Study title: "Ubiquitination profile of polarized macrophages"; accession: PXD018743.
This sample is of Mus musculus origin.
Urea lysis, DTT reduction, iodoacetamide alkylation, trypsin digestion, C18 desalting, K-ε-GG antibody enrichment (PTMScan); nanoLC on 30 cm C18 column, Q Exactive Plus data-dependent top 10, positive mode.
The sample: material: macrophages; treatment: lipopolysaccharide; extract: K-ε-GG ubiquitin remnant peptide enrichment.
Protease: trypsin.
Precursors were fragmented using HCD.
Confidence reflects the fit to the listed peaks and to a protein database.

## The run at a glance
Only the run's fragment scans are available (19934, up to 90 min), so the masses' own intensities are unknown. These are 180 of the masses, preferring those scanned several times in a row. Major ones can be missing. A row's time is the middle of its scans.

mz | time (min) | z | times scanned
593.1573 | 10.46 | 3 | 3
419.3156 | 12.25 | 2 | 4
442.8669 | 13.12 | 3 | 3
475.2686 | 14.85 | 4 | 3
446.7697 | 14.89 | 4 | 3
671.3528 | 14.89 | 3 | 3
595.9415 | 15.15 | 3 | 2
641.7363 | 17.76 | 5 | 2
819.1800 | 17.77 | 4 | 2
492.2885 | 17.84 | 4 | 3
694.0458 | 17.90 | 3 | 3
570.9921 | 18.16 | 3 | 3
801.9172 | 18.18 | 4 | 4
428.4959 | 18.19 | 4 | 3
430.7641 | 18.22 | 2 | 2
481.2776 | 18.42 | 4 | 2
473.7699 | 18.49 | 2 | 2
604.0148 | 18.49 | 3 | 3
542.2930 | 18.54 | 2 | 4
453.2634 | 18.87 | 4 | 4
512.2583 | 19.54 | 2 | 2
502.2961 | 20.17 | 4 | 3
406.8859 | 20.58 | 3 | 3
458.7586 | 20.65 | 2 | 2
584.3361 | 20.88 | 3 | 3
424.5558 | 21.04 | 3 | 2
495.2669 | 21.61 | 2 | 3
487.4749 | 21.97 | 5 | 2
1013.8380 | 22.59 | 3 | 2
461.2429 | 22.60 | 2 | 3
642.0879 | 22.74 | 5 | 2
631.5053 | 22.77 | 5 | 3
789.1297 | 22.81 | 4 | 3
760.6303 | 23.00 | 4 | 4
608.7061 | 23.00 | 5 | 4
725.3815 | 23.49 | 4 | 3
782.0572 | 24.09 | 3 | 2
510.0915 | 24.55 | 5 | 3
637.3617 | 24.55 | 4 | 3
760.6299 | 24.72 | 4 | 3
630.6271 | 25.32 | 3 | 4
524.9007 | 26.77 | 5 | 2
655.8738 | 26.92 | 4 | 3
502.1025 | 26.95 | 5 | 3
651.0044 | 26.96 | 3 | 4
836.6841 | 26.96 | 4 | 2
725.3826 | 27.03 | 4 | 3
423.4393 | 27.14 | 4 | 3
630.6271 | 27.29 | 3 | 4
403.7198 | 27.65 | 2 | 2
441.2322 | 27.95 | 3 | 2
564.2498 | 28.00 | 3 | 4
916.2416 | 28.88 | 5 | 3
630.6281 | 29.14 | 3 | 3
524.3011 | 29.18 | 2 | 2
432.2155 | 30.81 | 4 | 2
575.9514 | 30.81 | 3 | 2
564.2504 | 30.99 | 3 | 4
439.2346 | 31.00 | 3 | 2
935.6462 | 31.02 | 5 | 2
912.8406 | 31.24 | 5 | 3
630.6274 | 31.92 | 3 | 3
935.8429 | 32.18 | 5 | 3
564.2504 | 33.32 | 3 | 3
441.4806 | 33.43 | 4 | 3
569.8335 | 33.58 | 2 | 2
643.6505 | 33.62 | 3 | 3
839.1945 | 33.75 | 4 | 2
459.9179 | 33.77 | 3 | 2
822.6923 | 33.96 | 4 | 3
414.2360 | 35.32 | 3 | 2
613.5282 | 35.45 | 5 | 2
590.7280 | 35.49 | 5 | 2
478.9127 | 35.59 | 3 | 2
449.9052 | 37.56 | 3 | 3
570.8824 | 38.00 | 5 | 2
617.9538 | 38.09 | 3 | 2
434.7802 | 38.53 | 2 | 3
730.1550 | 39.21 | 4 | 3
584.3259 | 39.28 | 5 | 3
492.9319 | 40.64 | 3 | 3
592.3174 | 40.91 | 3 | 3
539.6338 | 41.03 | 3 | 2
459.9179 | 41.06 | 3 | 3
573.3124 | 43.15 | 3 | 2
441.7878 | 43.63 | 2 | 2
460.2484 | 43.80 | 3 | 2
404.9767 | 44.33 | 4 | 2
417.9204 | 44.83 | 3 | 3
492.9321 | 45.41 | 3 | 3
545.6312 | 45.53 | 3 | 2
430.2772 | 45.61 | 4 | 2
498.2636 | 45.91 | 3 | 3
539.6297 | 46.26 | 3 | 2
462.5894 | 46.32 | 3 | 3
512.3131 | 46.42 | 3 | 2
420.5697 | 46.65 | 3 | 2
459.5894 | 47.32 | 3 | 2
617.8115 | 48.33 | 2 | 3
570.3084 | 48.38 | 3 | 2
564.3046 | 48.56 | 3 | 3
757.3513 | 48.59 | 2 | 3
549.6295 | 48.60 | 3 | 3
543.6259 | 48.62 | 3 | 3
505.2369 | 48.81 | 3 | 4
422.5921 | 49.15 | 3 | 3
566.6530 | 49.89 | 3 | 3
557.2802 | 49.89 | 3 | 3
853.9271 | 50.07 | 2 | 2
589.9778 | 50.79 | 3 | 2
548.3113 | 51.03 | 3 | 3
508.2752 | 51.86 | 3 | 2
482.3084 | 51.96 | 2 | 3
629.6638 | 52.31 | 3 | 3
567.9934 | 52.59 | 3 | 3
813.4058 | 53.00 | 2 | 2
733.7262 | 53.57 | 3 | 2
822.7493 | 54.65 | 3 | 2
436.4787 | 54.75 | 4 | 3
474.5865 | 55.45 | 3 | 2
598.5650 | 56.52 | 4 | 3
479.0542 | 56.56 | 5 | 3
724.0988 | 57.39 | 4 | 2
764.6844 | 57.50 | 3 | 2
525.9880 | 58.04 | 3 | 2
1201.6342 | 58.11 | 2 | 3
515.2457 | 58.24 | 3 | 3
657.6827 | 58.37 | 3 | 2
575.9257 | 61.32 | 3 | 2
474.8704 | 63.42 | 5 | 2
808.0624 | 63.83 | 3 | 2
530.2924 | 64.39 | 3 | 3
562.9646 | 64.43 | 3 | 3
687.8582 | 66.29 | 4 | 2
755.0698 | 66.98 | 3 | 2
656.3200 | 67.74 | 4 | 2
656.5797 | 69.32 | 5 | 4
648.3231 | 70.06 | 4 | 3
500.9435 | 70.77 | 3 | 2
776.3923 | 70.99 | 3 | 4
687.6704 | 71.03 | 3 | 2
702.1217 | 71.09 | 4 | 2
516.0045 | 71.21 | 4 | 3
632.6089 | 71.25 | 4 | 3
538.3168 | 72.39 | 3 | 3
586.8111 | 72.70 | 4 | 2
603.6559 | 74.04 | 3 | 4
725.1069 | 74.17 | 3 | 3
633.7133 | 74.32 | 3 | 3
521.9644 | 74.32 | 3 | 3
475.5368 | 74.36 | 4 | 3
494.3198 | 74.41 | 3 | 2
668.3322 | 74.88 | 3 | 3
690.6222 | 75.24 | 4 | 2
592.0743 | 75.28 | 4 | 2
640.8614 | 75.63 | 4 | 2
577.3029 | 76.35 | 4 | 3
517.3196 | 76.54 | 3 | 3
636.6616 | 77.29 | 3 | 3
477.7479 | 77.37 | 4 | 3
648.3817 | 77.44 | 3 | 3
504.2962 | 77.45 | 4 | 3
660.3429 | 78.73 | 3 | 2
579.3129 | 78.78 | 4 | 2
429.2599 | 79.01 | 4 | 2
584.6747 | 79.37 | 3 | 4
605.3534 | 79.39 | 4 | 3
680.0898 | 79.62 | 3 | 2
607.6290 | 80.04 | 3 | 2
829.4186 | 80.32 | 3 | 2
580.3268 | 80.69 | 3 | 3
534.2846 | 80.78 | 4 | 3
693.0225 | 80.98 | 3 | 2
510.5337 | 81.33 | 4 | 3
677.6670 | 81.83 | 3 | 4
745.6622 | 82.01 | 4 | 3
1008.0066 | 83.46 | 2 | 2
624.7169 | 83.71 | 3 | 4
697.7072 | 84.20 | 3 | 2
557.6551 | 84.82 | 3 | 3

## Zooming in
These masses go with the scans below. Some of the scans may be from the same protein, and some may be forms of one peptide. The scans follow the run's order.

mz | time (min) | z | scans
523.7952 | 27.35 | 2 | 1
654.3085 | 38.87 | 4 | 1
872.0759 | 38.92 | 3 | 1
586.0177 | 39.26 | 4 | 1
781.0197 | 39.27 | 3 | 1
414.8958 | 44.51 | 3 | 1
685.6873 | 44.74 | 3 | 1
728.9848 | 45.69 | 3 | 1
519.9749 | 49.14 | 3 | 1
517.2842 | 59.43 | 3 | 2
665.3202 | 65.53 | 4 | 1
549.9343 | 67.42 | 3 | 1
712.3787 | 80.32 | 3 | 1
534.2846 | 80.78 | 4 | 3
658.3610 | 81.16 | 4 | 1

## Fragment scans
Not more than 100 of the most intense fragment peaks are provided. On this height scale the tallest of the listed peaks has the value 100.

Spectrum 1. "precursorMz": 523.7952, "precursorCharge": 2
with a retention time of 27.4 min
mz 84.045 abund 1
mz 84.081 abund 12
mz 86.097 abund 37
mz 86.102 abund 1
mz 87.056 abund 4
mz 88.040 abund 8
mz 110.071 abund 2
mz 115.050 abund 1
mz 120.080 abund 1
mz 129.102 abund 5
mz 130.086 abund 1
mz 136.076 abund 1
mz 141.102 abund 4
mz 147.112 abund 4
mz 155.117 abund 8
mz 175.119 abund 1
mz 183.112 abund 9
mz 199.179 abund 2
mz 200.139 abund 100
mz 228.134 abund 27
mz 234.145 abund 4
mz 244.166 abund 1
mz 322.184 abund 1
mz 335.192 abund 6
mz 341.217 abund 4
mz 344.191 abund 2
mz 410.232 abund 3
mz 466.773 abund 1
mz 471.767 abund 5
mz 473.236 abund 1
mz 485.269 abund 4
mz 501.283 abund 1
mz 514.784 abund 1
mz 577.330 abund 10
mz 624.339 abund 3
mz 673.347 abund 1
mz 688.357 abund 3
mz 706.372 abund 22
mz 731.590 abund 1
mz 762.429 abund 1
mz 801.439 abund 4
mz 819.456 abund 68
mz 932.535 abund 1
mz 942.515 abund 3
What it could be:
  NILEK(gg)TSK (99%)
Protein: NFX1-type zinc finger-containing protein 1 (Znfx1, Q8R151)
Labelled peaks: 200.139 a(2); 819.456 y(6); 86.097 L/I immonium; 228.134 b(2); 706.372 y(5); 84.081 K-NH3 immonium; 577.330 y(4); 335.192 y(3); 129.102 y(1)-H2O; 485.269 internal-LEK(gg); 147.112 y(1); 87.056 a(1); 234.145 y(2); 341.217 b(3); 801.439 y(6)-H2O; 688.357 y(5)-H2O; 410.232 y(6)²⁺; 344.191 internal-K(gg)T; 473.236 internal-EK(gg)T; 932.535 y(7); 130.086 y(1)-NH3; 466.773 y(7)²⁺; 84.045 E-H2O immonium

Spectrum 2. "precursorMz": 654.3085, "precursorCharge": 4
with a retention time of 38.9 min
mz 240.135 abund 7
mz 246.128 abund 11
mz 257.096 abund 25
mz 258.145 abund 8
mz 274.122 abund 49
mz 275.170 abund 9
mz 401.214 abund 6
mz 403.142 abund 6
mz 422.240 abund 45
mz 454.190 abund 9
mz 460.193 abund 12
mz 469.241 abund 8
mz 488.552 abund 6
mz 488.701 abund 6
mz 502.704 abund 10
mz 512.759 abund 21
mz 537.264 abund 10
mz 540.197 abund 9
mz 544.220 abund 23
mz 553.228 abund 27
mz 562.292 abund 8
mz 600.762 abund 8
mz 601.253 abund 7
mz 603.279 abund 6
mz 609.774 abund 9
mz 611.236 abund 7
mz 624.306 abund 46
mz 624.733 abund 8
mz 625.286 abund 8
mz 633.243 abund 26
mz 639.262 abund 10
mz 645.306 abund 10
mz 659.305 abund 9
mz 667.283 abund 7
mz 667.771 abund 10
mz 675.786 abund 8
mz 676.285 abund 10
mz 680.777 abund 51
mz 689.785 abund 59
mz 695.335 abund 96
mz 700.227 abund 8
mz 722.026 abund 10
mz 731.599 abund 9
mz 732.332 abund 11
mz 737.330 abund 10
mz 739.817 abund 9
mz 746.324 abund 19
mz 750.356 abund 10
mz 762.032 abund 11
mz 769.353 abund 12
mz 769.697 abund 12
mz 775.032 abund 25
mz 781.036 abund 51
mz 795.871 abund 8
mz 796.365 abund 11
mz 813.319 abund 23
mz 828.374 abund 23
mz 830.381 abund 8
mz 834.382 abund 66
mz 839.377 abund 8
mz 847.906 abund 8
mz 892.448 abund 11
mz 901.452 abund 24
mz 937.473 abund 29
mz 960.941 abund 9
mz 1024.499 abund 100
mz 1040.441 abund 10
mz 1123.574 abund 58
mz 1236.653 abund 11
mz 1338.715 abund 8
What it could be:
  LC(cam)C(cam)QNHPETHTLVSK(gg)ASDFQK (99%)
Protein: NFX1-type zinc finger-containing protein 1 (Znfx1, Q8R151)
Labelled peaks: 1024.499 y(8); 695.335 y(6); 834.382 y(20)³⁺; 689.785 b(11)²⁺; 1123.574 y(9); 680.777 b(11)-H2O²⁺; 781.036 y(19)³⁺; 274.122 b(2); 624.306 y(5); 422.240 y(3); 937.473 y(7); 901.452 y(15)²⁺; 813.319 b(6); 512.759 y(8)²⁺; 746.324 b(12)²⁺; 460.193 b(11)³⁺; 796.365 b(13)²⁺ isotope; 246.128 a(2); 892.448 y(15)-H2O²⁺; 1236.653 y(10); 537.264 y(4); 639.262 b(10)²⁺; 737.330 b(12)-H2O²⁺; 540.197 internal-C(cam)QNH; 275.170 y(2); 258.145 y(2)-NH3; 469.241 y(7)²⁺; 562.292 y(9)²⁺; 830.381 b(14)-H2O²⁺; 795.871 b(13)²⁺; 839.377 b(14)²⁺; 401.214 internal-SK(gg)A; 403.142 internal-C(cam)QN

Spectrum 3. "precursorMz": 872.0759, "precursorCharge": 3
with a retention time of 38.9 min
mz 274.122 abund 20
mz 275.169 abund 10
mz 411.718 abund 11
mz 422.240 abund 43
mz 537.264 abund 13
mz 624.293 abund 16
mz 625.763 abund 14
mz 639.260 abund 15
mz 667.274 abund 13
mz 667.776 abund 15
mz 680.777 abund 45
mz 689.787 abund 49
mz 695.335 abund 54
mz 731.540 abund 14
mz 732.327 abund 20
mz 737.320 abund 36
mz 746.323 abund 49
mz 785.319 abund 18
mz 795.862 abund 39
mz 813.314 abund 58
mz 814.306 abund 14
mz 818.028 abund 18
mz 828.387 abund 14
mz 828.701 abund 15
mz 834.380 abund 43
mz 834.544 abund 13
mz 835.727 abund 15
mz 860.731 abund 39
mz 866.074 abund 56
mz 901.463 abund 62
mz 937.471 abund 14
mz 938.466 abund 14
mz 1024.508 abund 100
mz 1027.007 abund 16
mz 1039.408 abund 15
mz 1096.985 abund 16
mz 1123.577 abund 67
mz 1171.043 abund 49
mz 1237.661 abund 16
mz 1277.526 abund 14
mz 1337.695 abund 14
Same neutral mass as scan 2, in a different charge state and at about the same time. Shared peaks include scan 2's y(4), y(5), y(6), y(7), y(8), y(9), y(15)²⁺ and y(20)³⁺.
What it could be:
  LC(cam)C(cam)QNHPETHTLVSK(gg)ASDFQK (99%)
Protein: NFX1-type zinc finger-containing protein 1 (Znfx1, Q8R151)
Labelled peaks: 1024.508 y(8); 1123.577 y(9); 901.463 y(15)²⁺; 813.314 b(6); 866.074 parent-H2O³⁺; 695.335 y(6); 1171.043 y(19)²⁺; 689.787 b(11)²⁺; 746.323 b(12)²⁺; 680.777 b(11)-H2O²⁺; 834.380 y(20)³⁺; 422.240 y(3); 795.862 b(13)²⁺; 737.320 b(12)-H2O²⁺; 274.122 b(2); 785.319 a(6); 1027.007 y(17)²⁺; 1096.985 b(18)²⁺; 624.293 y(5); 639.260 b(10)²⁺; 1039.408 b(8); 1337.695 y(11); 937.471 y(7); 1277.526 b(10); 537.264 y(4); 275.169 y(2)

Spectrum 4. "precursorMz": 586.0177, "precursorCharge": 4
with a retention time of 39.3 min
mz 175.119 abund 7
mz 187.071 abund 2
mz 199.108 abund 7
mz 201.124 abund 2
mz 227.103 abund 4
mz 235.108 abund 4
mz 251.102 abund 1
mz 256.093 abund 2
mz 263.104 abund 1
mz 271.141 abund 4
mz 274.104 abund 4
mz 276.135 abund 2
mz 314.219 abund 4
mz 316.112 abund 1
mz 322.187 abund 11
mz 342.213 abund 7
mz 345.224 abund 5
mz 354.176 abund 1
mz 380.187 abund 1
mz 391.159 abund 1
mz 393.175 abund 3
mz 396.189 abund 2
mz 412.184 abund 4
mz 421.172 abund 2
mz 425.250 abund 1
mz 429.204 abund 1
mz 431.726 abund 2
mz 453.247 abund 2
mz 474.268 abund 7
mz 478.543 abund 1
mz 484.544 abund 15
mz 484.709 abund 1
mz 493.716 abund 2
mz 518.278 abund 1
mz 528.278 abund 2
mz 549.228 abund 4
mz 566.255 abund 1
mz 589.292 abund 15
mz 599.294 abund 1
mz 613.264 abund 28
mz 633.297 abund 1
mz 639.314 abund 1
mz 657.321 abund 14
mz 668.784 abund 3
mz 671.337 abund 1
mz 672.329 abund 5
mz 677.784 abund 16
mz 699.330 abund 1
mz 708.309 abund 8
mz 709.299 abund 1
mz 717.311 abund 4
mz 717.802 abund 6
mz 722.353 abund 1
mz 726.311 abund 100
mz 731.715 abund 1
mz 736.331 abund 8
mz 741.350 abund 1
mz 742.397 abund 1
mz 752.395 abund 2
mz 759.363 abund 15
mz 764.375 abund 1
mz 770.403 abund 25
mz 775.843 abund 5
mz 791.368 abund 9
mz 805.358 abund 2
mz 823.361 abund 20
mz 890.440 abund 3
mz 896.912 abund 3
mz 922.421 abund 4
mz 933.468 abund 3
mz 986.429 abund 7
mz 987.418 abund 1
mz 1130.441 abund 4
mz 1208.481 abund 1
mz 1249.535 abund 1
What it could be:
  ASDFQK(gg)VPEGGC(cam)SRPC(cam)EFR (99%)
Protein: NFX1-type zinc finger-containing protein 1 (Znfx1, Q8R151)
Labelled peaks: 726.311 y(12)²⁺; 613.264 y(10)²⁺; 677.784 y(11)²⁺; 484.544 y(12)³⁺; 322.187 y(2); 791.368 b(6); 708.309 y(5); 342.213 internal-K(gg)V; 175.119 y(1); 199.108 internal-PE-CO; 717.802 y(12)-NH3²⁺; 775.843 y(13)²⁺; 235.108 internal-DF-CO; 274.104 b(3); 227.103 internal-PE; 314.219 internal-K(gg)V-CO; 717.311 y(12)-H2O²⁺; 549.228 b(5); 896.912 y(14)²⁺; 890.440 b(7); 393.175 a(4); 668.784 y(11)-H2O²⁺; 421.172 b(4); 256.093 b(3)-H2O; 187.071 internal-EG; 276.135 internal-FQ; 396.189 b(6)²⁺; 633.297 internal-DFQK(gg); 1208.481 y(10)-NH3; 263.104 internal-DF; 391.159 internal-DFQ

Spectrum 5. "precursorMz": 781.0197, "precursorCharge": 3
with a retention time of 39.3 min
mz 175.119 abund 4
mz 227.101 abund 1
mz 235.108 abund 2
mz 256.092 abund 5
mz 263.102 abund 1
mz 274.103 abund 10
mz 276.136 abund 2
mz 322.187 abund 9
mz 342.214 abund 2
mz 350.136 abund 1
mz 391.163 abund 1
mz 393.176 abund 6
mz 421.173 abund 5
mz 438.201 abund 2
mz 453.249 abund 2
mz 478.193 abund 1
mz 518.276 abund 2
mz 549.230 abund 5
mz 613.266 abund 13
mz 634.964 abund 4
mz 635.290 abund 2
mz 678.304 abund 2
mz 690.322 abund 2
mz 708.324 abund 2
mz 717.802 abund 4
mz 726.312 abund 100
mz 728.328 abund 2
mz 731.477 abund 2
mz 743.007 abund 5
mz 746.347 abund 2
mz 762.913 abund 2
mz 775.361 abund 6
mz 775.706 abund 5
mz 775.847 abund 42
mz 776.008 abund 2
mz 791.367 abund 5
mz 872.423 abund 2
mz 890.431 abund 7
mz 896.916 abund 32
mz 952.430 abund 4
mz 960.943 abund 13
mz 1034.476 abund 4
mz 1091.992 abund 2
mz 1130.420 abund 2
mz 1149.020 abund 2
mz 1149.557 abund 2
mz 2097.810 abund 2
The same neutral mass as scan 4, in a different charge state and at about the same time. The peaks in common include that scan's b(6), b(7), y(1), y(2), y(10)²⁺, y(12)²⁺, y(13)²⁺ and y(14)²⁺.
What it could be:
  ASDFQK(gg)VPEGGC(cam)SRPC(cam)EFR (99%)
Protein: NFX1-type zinc finger-containing protein 1 (Znfx1, Q8R151)
Labelled peaks: 726.312 y(12)²⁺; 775.847 y(13)²⁺; 896.916 y(14)²⁺; 960.943 y(15)²⁺; 613.266 y(10)²⁺; 274.103 b(3); 322.187 y(2); 890.431 b(7); 393.176 a(4); 256.092 b(3)-H2O; 421.173 b(4); 549.230 b(5); 791.367 b(6); 1034.476 y(16)²⁺; 717.802 y(12)-NH3²⁺; 175.119 y(1); 952.430 y(15)-NH3²⁺; 276.136 internal-FQ; 1091.992 y(17)²⁺; 518.276 internal-FQK(gg); 872.423 b(7)-H2O; 235.108 internal-DF-CO; 728.328 y(17)³⁺; 342.214 internal-K(gg)V; 263.102 internal-DF; 350.136 internal-SDF; 478.193 internal-SDFQ; 391.163 internal-DFQ; 227.101 internal-PE

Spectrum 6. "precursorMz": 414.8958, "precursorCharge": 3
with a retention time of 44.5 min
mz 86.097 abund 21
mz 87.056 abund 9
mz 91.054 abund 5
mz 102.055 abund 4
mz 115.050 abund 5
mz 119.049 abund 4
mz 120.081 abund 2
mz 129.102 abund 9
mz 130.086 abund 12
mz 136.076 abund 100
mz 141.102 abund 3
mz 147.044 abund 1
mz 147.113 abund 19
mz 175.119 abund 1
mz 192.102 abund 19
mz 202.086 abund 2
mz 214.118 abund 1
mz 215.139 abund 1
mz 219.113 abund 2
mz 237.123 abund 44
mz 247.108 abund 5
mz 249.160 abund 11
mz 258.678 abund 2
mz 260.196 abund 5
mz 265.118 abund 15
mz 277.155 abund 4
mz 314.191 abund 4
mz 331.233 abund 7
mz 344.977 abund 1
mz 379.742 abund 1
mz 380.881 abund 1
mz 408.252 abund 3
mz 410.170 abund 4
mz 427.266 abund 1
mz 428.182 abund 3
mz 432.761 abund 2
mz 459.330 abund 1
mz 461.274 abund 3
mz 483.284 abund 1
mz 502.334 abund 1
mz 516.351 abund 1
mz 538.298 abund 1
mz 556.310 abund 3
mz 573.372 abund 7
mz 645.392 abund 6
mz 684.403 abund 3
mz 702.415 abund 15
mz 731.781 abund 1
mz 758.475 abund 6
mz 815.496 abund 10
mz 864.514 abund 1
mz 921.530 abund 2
What it could be:
  YTYLEK(gg)AIK (99%)
Protein: Ubiquitin carboxyl-terminal hydrolase 7 (Usp7, Q6A4J8)
Labelled peaks: 136.076 Y immonium; 237.123 a(2); 86.097 L/I immonium; 147.113 y(1); 265.118 b(2); 702.415 y(5); 130.086 y(1)-NH3; 249.160 internal-YL-CO; 815.496 y(6); 129.102 y(1)-H2O; 331.233 y(3); 573.372 y(4); 260.196 y(2); 247.108 b(2)-H2O; 410.170 b(3)-H2O; 102.055 E immonium; 277.155 internal-YL; 556.310 internal-LEK(gg)A; 684.403 y(5)-H2O; 408.252 y(6)²⁺; 428.182 b(3); 427.266 internal-K(gg)AI

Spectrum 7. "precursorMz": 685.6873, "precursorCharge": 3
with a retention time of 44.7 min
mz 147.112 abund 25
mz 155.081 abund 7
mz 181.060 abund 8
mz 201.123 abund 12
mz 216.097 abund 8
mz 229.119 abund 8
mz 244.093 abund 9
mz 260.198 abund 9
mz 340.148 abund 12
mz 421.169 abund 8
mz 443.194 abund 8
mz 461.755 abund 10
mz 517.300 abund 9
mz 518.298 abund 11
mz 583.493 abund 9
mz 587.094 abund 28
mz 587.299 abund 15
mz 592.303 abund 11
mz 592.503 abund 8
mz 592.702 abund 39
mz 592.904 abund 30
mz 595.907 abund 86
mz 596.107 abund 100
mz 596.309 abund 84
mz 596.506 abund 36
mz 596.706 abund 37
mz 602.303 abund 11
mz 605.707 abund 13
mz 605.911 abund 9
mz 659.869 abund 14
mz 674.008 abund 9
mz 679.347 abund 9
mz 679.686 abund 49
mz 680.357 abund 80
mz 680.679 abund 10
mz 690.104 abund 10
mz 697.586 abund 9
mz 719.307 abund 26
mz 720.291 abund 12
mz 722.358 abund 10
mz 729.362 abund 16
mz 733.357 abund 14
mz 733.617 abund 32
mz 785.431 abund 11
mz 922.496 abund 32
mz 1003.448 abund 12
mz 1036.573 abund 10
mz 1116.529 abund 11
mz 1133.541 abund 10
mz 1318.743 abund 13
What it could be:
  QDLENHPSVLK(gg)YEQIK (99%)
Protein: NFX1-type zinc finger-containing protein 1 (Znfx1, Q8R151)
Labelled peaks: 680.357 y(5); 679.686 parent-H2O³⁺; 922.496 y(6); 719.307 b(6)-H2O; 147.112 y(1); 659.869 y(10)²⁺; 1318.743 y(10); 340.148 b(3)-NH3; 720.291 b(6)-NH3; 1003.448 b(9)-NH3; 785.431 y(12)²⁺; 518.298 y(7)²⁺; 1116.529 b(10)-NH3; 1133.541 b(10); 461.755 y(6)²⁺; 517.300 y(4); 260.198 y(2); 679.347 b(11)-H2O²⁺; 244.093 b(2); 216.097 a(2)

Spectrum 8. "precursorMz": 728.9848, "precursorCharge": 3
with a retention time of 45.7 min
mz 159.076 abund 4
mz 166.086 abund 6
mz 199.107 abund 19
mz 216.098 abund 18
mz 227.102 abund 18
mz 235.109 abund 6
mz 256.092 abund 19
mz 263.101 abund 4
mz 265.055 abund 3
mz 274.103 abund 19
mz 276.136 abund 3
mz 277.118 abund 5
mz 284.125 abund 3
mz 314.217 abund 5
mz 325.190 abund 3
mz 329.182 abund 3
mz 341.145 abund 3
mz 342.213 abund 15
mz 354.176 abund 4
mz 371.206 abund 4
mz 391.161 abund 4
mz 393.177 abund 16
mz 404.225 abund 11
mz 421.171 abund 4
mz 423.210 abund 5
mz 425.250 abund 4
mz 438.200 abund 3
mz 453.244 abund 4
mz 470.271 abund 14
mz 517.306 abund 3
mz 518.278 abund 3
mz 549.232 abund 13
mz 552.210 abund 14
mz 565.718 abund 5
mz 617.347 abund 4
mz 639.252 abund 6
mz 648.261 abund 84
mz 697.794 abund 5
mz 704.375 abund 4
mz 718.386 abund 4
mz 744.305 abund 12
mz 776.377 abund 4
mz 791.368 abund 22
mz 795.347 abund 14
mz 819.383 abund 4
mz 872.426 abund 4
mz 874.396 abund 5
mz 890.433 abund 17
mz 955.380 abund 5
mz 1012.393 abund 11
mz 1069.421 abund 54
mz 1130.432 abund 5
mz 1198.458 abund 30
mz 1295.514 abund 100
Relative to scan 5, this peptide measures about 156.10 Da lighter. Recurring here: scan 5's b(3), b(4), b(5), b(6) and b(7). Shifted by that mass, divided by the ion's charge: that scan's y(2) to 166.086 (y(1) here), y(12)²⁺ to 648.261 (y(11)²⁺ here), y(13)²⁺ to 697.794 (y(12)²⁺ here).
What it could be:
  ASDFQK(gg)VPEGGC(cam)SRPC(cam)EF (99%)
Protein: NFX1-type zinc finger-containing protein 1 (Znfx1, Q8R151)
Labelled peaks: 1295.514 y(11); 648.261 y(11)²⁺; 1069.421 y(9); 1198.458 y(10); 791.368 b(6); 199.107 internal-PE-CO; 274.103 b(3); 256.092 b(3)-H2O; 227.102 internal-PE; 890.433 b(7); 393.177 a(4); 342.213 internal-K(gg)V; 552.210 y(4); 470.271 internal-QK(gg)V; 795.347 y(6); 549.232 b(5); 1012.393 y(8); 166.086 y(1); 639.252 y(11)-H2O²⁺; 235.109 internal-DF-CO; 955.380 y(7); 697.794 y(12)²⁺; 277.118 y(2)-H2O; 314.217 internal-K(gg)V-CO; 872.426 b(7)-H2O; 263.101 internal-DF; 159.076 b(2); 371.206 internal-QK(gg); 391.161 internal-DFQ; 421.171 b(4); 341.145 internal-PEGG; 284.125 internal-PEG; 276.136 internal-FQ

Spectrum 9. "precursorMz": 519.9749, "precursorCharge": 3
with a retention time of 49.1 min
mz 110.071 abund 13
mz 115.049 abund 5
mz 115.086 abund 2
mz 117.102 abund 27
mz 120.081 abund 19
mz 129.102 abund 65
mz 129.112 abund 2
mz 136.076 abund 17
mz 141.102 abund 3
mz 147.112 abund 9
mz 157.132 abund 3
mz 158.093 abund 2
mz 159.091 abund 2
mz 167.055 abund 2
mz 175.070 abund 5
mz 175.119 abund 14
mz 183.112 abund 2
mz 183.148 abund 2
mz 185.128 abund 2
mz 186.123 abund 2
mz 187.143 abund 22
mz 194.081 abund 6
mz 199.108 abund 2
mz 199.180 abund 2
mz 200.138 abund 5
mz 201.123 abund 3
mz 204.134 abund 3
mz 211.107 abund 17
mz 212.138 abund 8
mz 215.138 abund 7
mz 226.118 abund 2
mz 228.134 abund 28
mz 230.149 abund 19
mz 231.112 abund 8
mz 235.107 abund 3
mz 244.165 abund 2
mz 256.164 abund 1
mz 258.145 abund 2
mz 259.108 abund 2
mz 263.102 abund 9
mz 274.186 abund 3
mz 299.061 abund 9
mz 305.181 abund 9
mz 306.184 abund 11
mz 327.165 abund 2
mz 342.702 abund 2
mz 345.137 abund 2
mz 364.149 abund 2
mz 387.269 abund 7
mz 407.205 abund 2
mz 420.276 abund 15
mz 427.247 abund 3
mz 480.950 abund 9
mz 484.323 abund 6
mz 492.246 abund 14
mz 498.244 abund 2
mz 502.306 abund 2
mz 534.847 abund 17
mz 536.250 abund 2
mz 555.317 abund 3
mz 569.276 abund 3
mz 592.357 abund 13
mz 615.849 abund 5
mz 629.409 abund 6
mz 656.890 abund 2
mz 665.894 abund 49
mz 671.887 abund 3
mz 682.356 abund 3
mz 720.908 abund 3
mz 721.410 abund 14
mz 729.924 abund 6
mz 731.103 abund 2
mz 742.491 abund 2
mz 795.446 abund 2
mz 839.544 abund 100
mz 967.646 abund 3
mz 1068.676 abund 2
What it could be:
  VQFDTKPLK(gg)LVR (99%)
Protein: NFX1-type zinc finger-containing protein 1 (Znfx1, Q8R151)
Labelled peaks: 839.544 y(6); 665.894 y(10)²⁺; 228.134 b(2); 120.081 F immonium; 230.149 internal-TK; 211.107 b(2)-NH3; 534.847 y(8)²⁺; 420.276 y(6)²⁺; 175.119 y(1); 492.246 internal-FDTK; 721.410 y(11)-NH3²⁺; 592.357 y(9)²⁺; 263.102 internal-FD; 212.138 internal-TK-H2O; 387.269 y(3); 484.323 y(7)²⁺; 729.924 y(11)²⁺; 629.409 y(4); 200.138 a(2); 274.186 y(2); 967.646 y(7); 235.107 internal-FD-CO; 364.149 internal-FDT; 129.112 R immonium; 656.890 y(10)-H2O²⁺; 742.491 y(5); 158.093 y(1)-NH3

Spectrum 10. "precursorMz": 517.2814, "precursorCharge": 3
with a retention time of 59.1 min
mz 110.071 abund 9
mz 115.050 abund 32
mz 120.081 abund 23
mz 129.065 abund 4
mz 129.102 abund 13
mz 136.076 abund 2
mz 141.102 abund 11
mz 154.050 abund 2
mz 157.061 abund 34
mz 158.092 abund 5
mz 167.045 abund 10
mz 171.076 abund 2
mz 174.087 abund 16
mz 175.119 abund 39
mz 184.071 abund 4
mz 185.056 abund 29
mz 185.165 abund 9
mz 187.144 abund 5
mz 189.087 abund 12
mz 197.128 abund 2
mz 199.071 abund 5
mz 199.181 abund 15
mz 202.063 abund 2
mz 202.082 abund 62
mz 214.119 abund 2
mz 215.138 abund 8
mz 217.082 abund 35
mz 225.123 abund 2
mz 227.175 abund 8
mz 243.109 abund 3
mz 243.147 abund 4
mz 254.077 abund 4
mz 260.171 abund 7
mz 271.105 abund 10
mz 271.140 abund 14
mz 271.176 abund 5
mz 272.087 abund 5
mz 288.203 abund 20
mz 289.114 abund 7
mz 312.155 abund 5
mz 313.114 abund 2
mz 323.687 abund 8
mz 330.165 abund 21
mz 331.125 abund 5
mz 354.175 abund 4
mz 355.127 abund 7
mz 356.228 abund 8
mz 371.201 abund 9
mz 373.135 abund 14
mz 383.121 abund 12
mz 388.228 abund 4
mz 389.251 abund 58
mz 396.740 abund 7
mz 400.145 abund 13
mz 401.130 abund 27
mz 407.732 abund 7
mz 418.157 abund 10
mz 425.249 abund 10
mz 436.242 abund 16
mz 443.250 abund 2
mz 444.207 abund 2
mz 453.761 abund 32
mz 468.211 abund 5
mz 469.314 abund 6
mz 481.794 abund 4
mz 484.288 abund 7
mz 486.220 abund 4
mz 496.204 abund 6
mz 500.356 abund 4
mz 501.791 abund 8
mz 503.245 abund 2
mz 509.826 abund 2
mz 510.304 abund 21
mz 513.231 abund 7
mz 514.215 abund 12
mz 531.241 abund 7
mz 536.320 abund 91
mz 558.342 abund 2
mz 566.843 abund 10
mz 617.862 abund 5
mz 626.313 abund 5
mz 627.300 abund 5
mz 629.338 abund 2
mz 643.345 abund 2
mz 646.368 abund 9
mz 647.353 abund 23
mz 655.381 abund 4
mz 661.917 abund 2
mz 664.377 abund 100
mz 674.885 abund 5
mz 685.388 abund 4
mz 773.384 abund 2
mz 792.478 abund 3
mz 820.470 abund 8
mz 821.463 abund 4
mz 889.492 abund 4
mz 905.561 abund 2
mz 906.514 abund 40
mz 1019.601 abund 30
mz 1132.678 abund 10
What it could be:
  SNSEILK(gg)QFTLR (99%)
Protein: NFX1-type zinc finger-containing protein 1 (Znfx1, Q8R151)
Labelled peaks: 664.377 y(5); 536.320 y(4); 202.082 b(2); 389.251 y(3); 906.514 y(6); 175.119 y(1); 217.082 internal-SE; 453.761 y(6)²⁺; 1019.601 y(7); 185.056 b(2)-NH3; 401.130 b(4)-NH3; 647.353 y(5)-NH3; 120.081 F immonium; 330.165 internal-SEI; 510.304 y(7)²⁺; 288.203 y(2); 174.087 a(2); 199.181 internal-IL-CO; 400.145 b(4)-H2O; 189.087 internal-SE-CO; 514.215 b(5)-NH3; 566.843 y(8)²⁺; 418.157 b(4); 1132.678 y(8); 271.105 b(3)-H2O; 646.368 y(5)-H2O; 371.201 internal-K(gg)Q; 501.791 y(7)-NH3²⁺; 215.138 internal-TL; 323.687 y(5)-H2O²⁺; 356.228 internal-LK(gg); 227.175 internal-IL; 289.114 b(3); 531.241 b(5); 484.288 internal-LK(gg)Q; 513.231 b(5)-H2O; 469.314 internal-ILK(gg); 627.300 b(6)-NH3; 272.087 b(3)-NH3; 199.071 internal-SE-H2O; 312.155 internal-SEI-H2O; 674.885 y(10)²⁺; 187.144 internal-TL-CO; 331.125 internal-NSE; 626.313 b(6)-H2O; 271.176 y(2)-NH3; 158.092 y(1)-NH3; 184.071 b(2)-H2O; 889.492 y(6)-NH3; 444.207 internal-NSEI; 443.250 internal-SEIL; 313.114 internal-NSE-H2O; 197.128 internal-TL-H2O; 503.245 a(5)

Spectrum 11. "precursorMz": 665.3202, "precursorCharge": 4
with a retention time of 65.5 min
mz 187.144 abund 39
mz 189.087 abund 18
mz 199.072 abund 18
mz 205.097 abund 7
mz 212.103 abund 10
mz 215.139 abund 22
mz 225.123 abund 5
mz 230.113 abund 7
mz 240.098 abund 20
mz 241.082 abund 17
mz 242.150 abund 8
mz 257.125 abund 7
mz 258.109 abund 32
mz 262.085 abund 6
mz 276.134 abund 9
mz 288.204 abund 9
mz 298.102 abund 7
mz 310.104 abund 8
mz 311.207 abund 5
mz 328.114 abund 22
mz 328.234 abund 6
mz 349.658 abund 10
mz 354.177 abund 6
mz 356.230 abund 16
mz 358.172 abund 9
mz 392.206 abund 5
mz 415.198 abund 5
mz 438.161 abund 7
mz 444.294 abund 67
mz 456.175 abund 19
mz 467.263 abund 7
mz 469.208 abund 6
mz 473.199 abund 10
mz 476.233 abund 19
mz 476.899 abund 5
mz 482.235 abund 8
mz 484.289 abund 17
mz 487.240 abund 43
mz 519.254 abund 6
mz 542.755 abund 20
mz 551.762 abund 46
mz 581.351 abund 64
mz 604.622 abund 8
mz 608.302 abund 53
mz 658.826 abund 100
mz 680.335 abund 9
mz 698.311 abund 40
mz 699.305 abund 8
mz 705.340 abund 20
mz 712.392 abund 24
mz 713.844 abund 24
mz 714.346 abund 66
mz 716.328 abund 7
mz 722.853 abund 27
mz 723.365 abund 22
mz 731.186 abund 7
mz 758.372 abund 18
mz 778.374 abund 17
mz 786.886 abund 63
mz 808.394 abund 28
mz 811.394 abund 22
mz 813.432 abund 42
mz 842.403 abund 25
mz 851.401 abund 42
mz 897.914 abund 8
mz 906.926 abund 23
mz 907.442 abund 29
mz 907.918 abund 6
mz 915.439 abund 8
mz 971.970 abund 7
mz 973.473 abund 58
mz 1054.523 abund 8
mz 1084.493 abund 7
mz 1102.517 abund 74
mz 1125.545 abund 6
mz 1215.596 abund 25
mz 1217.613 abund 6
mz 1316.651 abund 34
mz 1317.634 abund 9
What it could be:
  ESEQK(gg)LQEGAQTLEC(cam)TMHGVLR (99%)
Protein: NFX1-type zinc finger-containing protein 1 (Znfx1, Q8R151)
Labelled peaks: 658.826 y(11)²⁺; 1102.517 y(9); 444.294 y(4); 714.346 y(12)-NH3²⁺; 581.351 y(5); 786.886 y(14)²⁺; 973.473 y(8); 608.302 y(10)²⁺; 551.762 y(9)²⁺; 487.240 y(8)²⁺; 851.401 y(15)²⁺; 813.432 y(7); 698.311 b(5)-H2O; 187.144 internal-TL-CO; 1316.651 y(11); 258.109 internal-EQ; 722.853 y(12)²⁺; 1215.596 y(10); 842.403 y(15)-H2O²⁺; 713.844 y(12)-H2O²⁺; 712.392 y(6); 906.926 y(16)-NH3²⁺; 811.394 b(6)-H2O; 328.114 b(3)-H2O; 215.139 internal-TL; 542.755 y(9)-H2O²⁺; 240.098 internal-EQ-H2O; 456.175 b(4)-H2O; 758.372 y(13)²⁺; 199.072 b(2)-H2O; 189.087 a(2); 484.289 internal-QK(gg)L; 778.374 y(14)-NH3²⁺; 356.230 internal-K(gg)L; 349.658 b(5)-H2O²⁺; 212.103 internal-QT-H2O; 358.172 internal-GAQT; 288.204 y(2); 242.150 internal-LQ; 699.305 b(5)-NH3; 915.439 y(16)²⁺; 482.235 y(12)³⁺; 230.113 internal-QT; 971.970 y(17)²⁺; 1084.493 y(9)-H2O; 716.328 b(5); 257.125 internal-GAQ; 328.234 internal-K(gg)L-CO; 262.085 internal-C(cam)T; 415.198 b(6)²⁺

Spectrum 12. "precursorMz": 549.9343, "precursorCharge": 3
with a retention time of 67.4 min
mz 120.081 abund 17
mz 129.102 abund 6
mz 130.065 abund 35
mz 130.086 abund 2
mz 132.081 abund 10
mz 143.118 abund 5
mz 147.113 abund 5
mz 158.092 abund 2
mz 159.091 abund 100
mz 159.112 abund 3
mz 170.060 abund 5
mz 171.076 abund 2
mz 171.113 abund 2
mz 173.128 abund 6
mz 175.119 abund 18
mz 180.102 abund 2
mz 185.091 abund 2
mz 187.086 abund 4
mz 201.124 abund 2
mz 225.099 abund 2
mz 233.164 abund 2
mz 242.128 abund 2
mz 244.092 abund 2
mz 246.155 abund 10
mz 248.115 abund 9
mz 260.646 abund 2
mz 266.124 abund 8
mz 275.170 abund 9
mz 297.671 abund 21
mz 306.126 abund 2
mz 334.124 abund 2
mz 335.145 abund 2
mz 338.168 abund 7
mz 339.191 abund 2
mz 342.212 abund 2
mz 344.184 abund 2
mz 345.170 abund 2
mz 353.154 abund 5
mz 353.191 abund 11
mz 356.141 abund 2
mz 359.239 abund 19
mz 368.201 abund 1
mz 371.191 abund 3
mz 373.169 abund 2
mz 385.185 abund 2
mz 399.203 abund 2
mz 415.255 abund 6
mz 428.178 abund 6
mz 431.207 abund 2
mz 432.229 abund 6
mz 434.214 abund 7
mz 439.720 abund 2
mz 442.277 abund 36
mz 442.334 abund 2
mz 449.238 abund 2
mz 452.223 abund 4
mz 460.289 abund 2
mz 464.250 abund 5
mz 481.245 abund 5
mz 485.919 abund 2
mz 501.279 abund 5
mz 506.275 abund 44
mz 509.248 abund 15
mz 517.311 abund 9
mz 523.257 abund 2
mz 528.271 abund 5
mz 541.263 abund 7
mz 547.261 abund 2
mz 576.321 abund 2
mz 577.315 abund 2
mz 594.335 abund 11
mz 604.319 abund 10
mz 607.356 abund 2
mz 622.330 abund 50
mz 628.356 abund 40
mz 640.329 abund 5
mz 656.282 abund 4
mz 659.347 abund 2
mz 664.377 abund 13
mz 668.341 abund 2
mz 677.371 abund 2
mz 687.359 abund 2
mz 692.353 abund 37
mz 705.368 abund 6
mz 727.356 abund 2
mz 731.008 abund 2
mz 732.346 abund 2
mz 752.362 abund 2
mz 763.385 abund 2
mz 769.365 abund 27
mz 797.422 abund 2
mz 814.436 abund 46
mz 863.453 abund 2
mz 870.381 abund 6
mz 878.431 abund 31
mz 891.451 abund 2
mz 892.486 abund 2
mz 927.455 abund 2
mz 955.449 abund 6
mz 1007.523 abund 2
What it could be: no confident match

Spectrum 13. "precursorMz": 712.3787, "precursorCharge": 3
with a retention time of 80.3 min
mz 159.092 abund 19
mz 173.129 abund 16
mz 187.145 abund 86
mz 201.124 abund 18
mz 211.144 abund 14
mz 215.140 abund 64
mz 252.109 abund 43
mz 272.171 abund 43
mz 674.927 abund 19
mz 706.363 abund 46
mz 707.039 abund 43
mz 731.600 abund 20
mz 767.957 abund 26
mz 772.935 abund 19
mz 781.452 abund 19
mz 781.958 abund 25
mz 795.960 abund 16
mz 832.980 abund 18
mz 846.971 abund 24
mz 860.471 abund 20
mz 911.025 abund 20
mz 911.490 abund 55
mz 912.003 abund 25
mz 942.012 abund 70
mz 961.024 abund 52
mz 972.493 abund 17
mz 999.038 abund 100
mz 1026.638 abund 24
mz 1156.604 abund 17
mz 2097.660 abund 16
What it could be:
  HNYEGTLRDLLQFFKPR selected as M+1 (90%)
Protein: Ubiquitin carboxyl-terminal hydrolase 7 (Usp7, Q6A4J8)
Labelled peaks: 999.038 y(16)²⁺; 942.012 y(15)²⁺; 706.363 parent-NH3³⁺; 272.171 y(2); 252.109 b(2); 860.471 y(14)²⁺; 795.960 y(13)²⁺

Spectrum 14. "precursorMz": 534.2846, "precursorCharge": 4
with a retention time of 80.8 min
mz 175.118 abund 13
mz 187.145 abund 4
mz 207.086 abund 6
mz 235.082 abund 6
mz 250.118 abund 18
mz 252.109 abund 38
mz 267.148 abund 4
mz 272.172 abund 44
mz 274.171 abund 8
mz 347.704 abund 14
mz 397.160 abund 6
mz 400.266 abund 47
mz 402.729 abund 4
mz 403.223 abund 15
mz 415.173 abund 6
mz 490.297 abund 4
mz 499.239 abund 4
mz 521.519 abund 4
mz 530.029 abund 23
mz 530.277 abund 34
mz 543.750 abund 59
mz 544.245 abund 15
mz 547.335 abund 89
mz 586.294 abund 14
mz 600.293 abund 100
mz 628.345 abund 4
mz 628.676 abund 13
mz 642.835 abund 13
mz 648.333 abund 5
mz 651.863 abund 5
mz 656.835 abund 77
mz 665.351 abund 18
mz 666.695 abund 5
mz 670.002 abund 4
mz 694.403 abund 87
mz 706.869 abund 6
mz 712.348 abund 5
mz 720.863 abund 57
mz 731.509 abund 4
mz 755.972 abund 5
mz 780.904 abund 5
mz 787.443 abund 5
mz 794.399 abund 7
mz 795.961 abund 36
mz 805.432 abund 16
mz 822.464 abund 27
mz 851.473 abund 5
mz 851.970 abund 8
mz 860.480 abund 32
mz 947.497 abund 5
What it could be:
  HNYEGTLRDLLQFFKPR (99%)
Protein: Ubiquitin carboxyl-terminal hydrolase 7 (Usp7, Q6A4J8)
Labelled peaks: 600.293 b(10)²⁺; 547.335 y(4); 694.403 y(5); 656.835 b(11)²⁺; 543.750 b(9)²⁺; 720.863 b(12)²⁺; 400.266 y(3); 272.172 y(2); 252.109 b(2); 795.961 y(13)²⁺; 530.277 parent-NH3⁴⁺ isotope; 860.480 y(14)²⁺; 822.464 y(6); 530.029 parent-NH3⁴⁺; 805.432 y(6)-NH3; 403.223 y(6)-NH3²⁺; 347.704 y(5)²⁺; 175.118 y(1); 274.171 y(4)²⁺; 851.970 y(14)-NH3²⁺; 794.399 b(13)²⁺; 235.082 b(2)-NH3; 397.160 b(3)-H2O; 415.173 b(3); 712.348 b(12)-NH3²⁺; 851.473 y(14)-H2O²⁺; 787.443 y(13)-NH3²⁺; 651.863 y(10)-NH3²⁺; 628.345 y(15)³⁺

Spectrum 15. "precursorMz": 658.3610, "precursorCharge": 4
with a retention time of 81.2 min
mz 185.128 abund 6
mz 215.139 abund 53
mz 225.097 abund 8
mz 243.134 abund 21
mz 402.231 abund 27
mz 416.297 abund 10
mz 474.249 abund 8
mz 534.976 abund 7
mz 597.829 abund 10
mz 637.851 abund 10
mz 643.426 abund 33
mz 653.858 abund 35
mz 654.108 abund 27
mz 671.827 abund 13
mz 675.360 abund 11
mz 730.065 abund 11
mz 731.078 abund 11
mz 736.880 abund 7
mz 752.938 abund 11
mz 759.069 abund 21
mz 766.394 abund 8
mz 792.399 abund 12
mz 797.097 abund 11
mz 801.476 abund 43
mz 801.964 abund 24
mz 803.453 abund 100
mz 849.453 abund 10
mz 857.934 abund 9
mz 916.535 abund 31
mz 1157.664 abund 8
What it could be:
  ELLSHSSM(ox)KPSFLQLIC(cam)QVLRK (90%)
Protein: NFX1-type zinc finger-containing protein 1 (Znfx1, Q8R151)
Labelled peaks: 803.453 y(6); 215.139 a(2); 801.476 y(13)²⁺; 653.858 parent-H2O⁴⁺; 643.426 y(5); 916.535 y(7); 654.108 parent-NH3⁴⁺; 402.231 y(6)²⁺; 243.134 b(2); 759.069 y(19)³⁺; 671.827 b(12)-H2O²⁺; 792.399 b(14)-H2O²⁺; 752.938 y(12)²⁺; 730.065 y(18)³⁺; 416.297 y(3); 597.829 y(20)⁴⁺; 857.934 b(15)²⁺; 225.097 internal-SH; 1157.664 y(9)

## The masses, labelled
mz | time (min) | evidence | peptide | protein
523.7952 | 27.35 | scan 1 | NILEK(gg)TSK | Znfx1
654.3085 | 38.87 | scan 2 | LC(cam)C(cam)QNHPETHTLVSK(gg)ASDFQK | Znfx1
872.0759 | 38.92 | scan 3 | LC(cam)C(cam)QNHPETHTLVSK(gg)ASDFQK | Znfx1
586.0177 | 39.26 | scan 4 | ASDFQK(gg)VPEGGC(cam)SRPC(cam)EFR | Znfx1
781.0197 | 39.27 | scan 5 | ASDFQK(gg)VPEGGC(cam)SRPC(cam)EFR | Znfx1
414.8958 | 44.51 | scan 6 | YTYLEK(gg)AIK | Usp7
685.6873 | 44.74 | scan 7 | QDLENHPSVLK(gg)YEQIK | Znfx1
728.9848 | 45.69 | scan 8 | ASDFQK(gg)VPEGGC(cam)SRPC(cam)EF | Znfx1
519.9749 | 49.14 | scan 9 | VQFDTKPLK(gg)LVR | Znfx1
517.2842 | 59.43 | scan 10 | SNSEILK(gg)QFTLR | Znfx1
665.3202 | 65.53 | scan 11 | ESEQK(gg)LQEGAQTLEC(cam)TMHGVLR | Znfx1
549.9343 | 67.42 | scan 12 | no label | -
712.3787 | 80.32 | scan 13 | HNYEGTLRDLLQFFKPR selected as M+1 | Usp7
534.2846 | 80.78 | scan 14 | HNYEGTLRDLLQFFKPR | Usp7
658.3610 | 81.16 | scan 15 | ELLSHSSM(ox)KPSFLQLIC(cam)QVLRK | Znfx1

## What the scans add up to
- Scans 1, 2, 3, 4, 5, 7, 8, 9, 10, 11 and 15: 9 peptides of NFX1-type zinc finger-containing protein 1 (Znfx1, Q8R151). These scans cover residues 165-186, 423-434, 677-688, 717-738, 1082-1097, 1255-1288 and 1784-1791 of its 1909 residues.
- Scans 6, 13 and 14: 2 peptides of Ubiquitin carboxyl-terminal hydrolase 7 (Usp7, Q6A4J8). These scans cover residues 856-872 and 1092-1100 of its 1103 residues.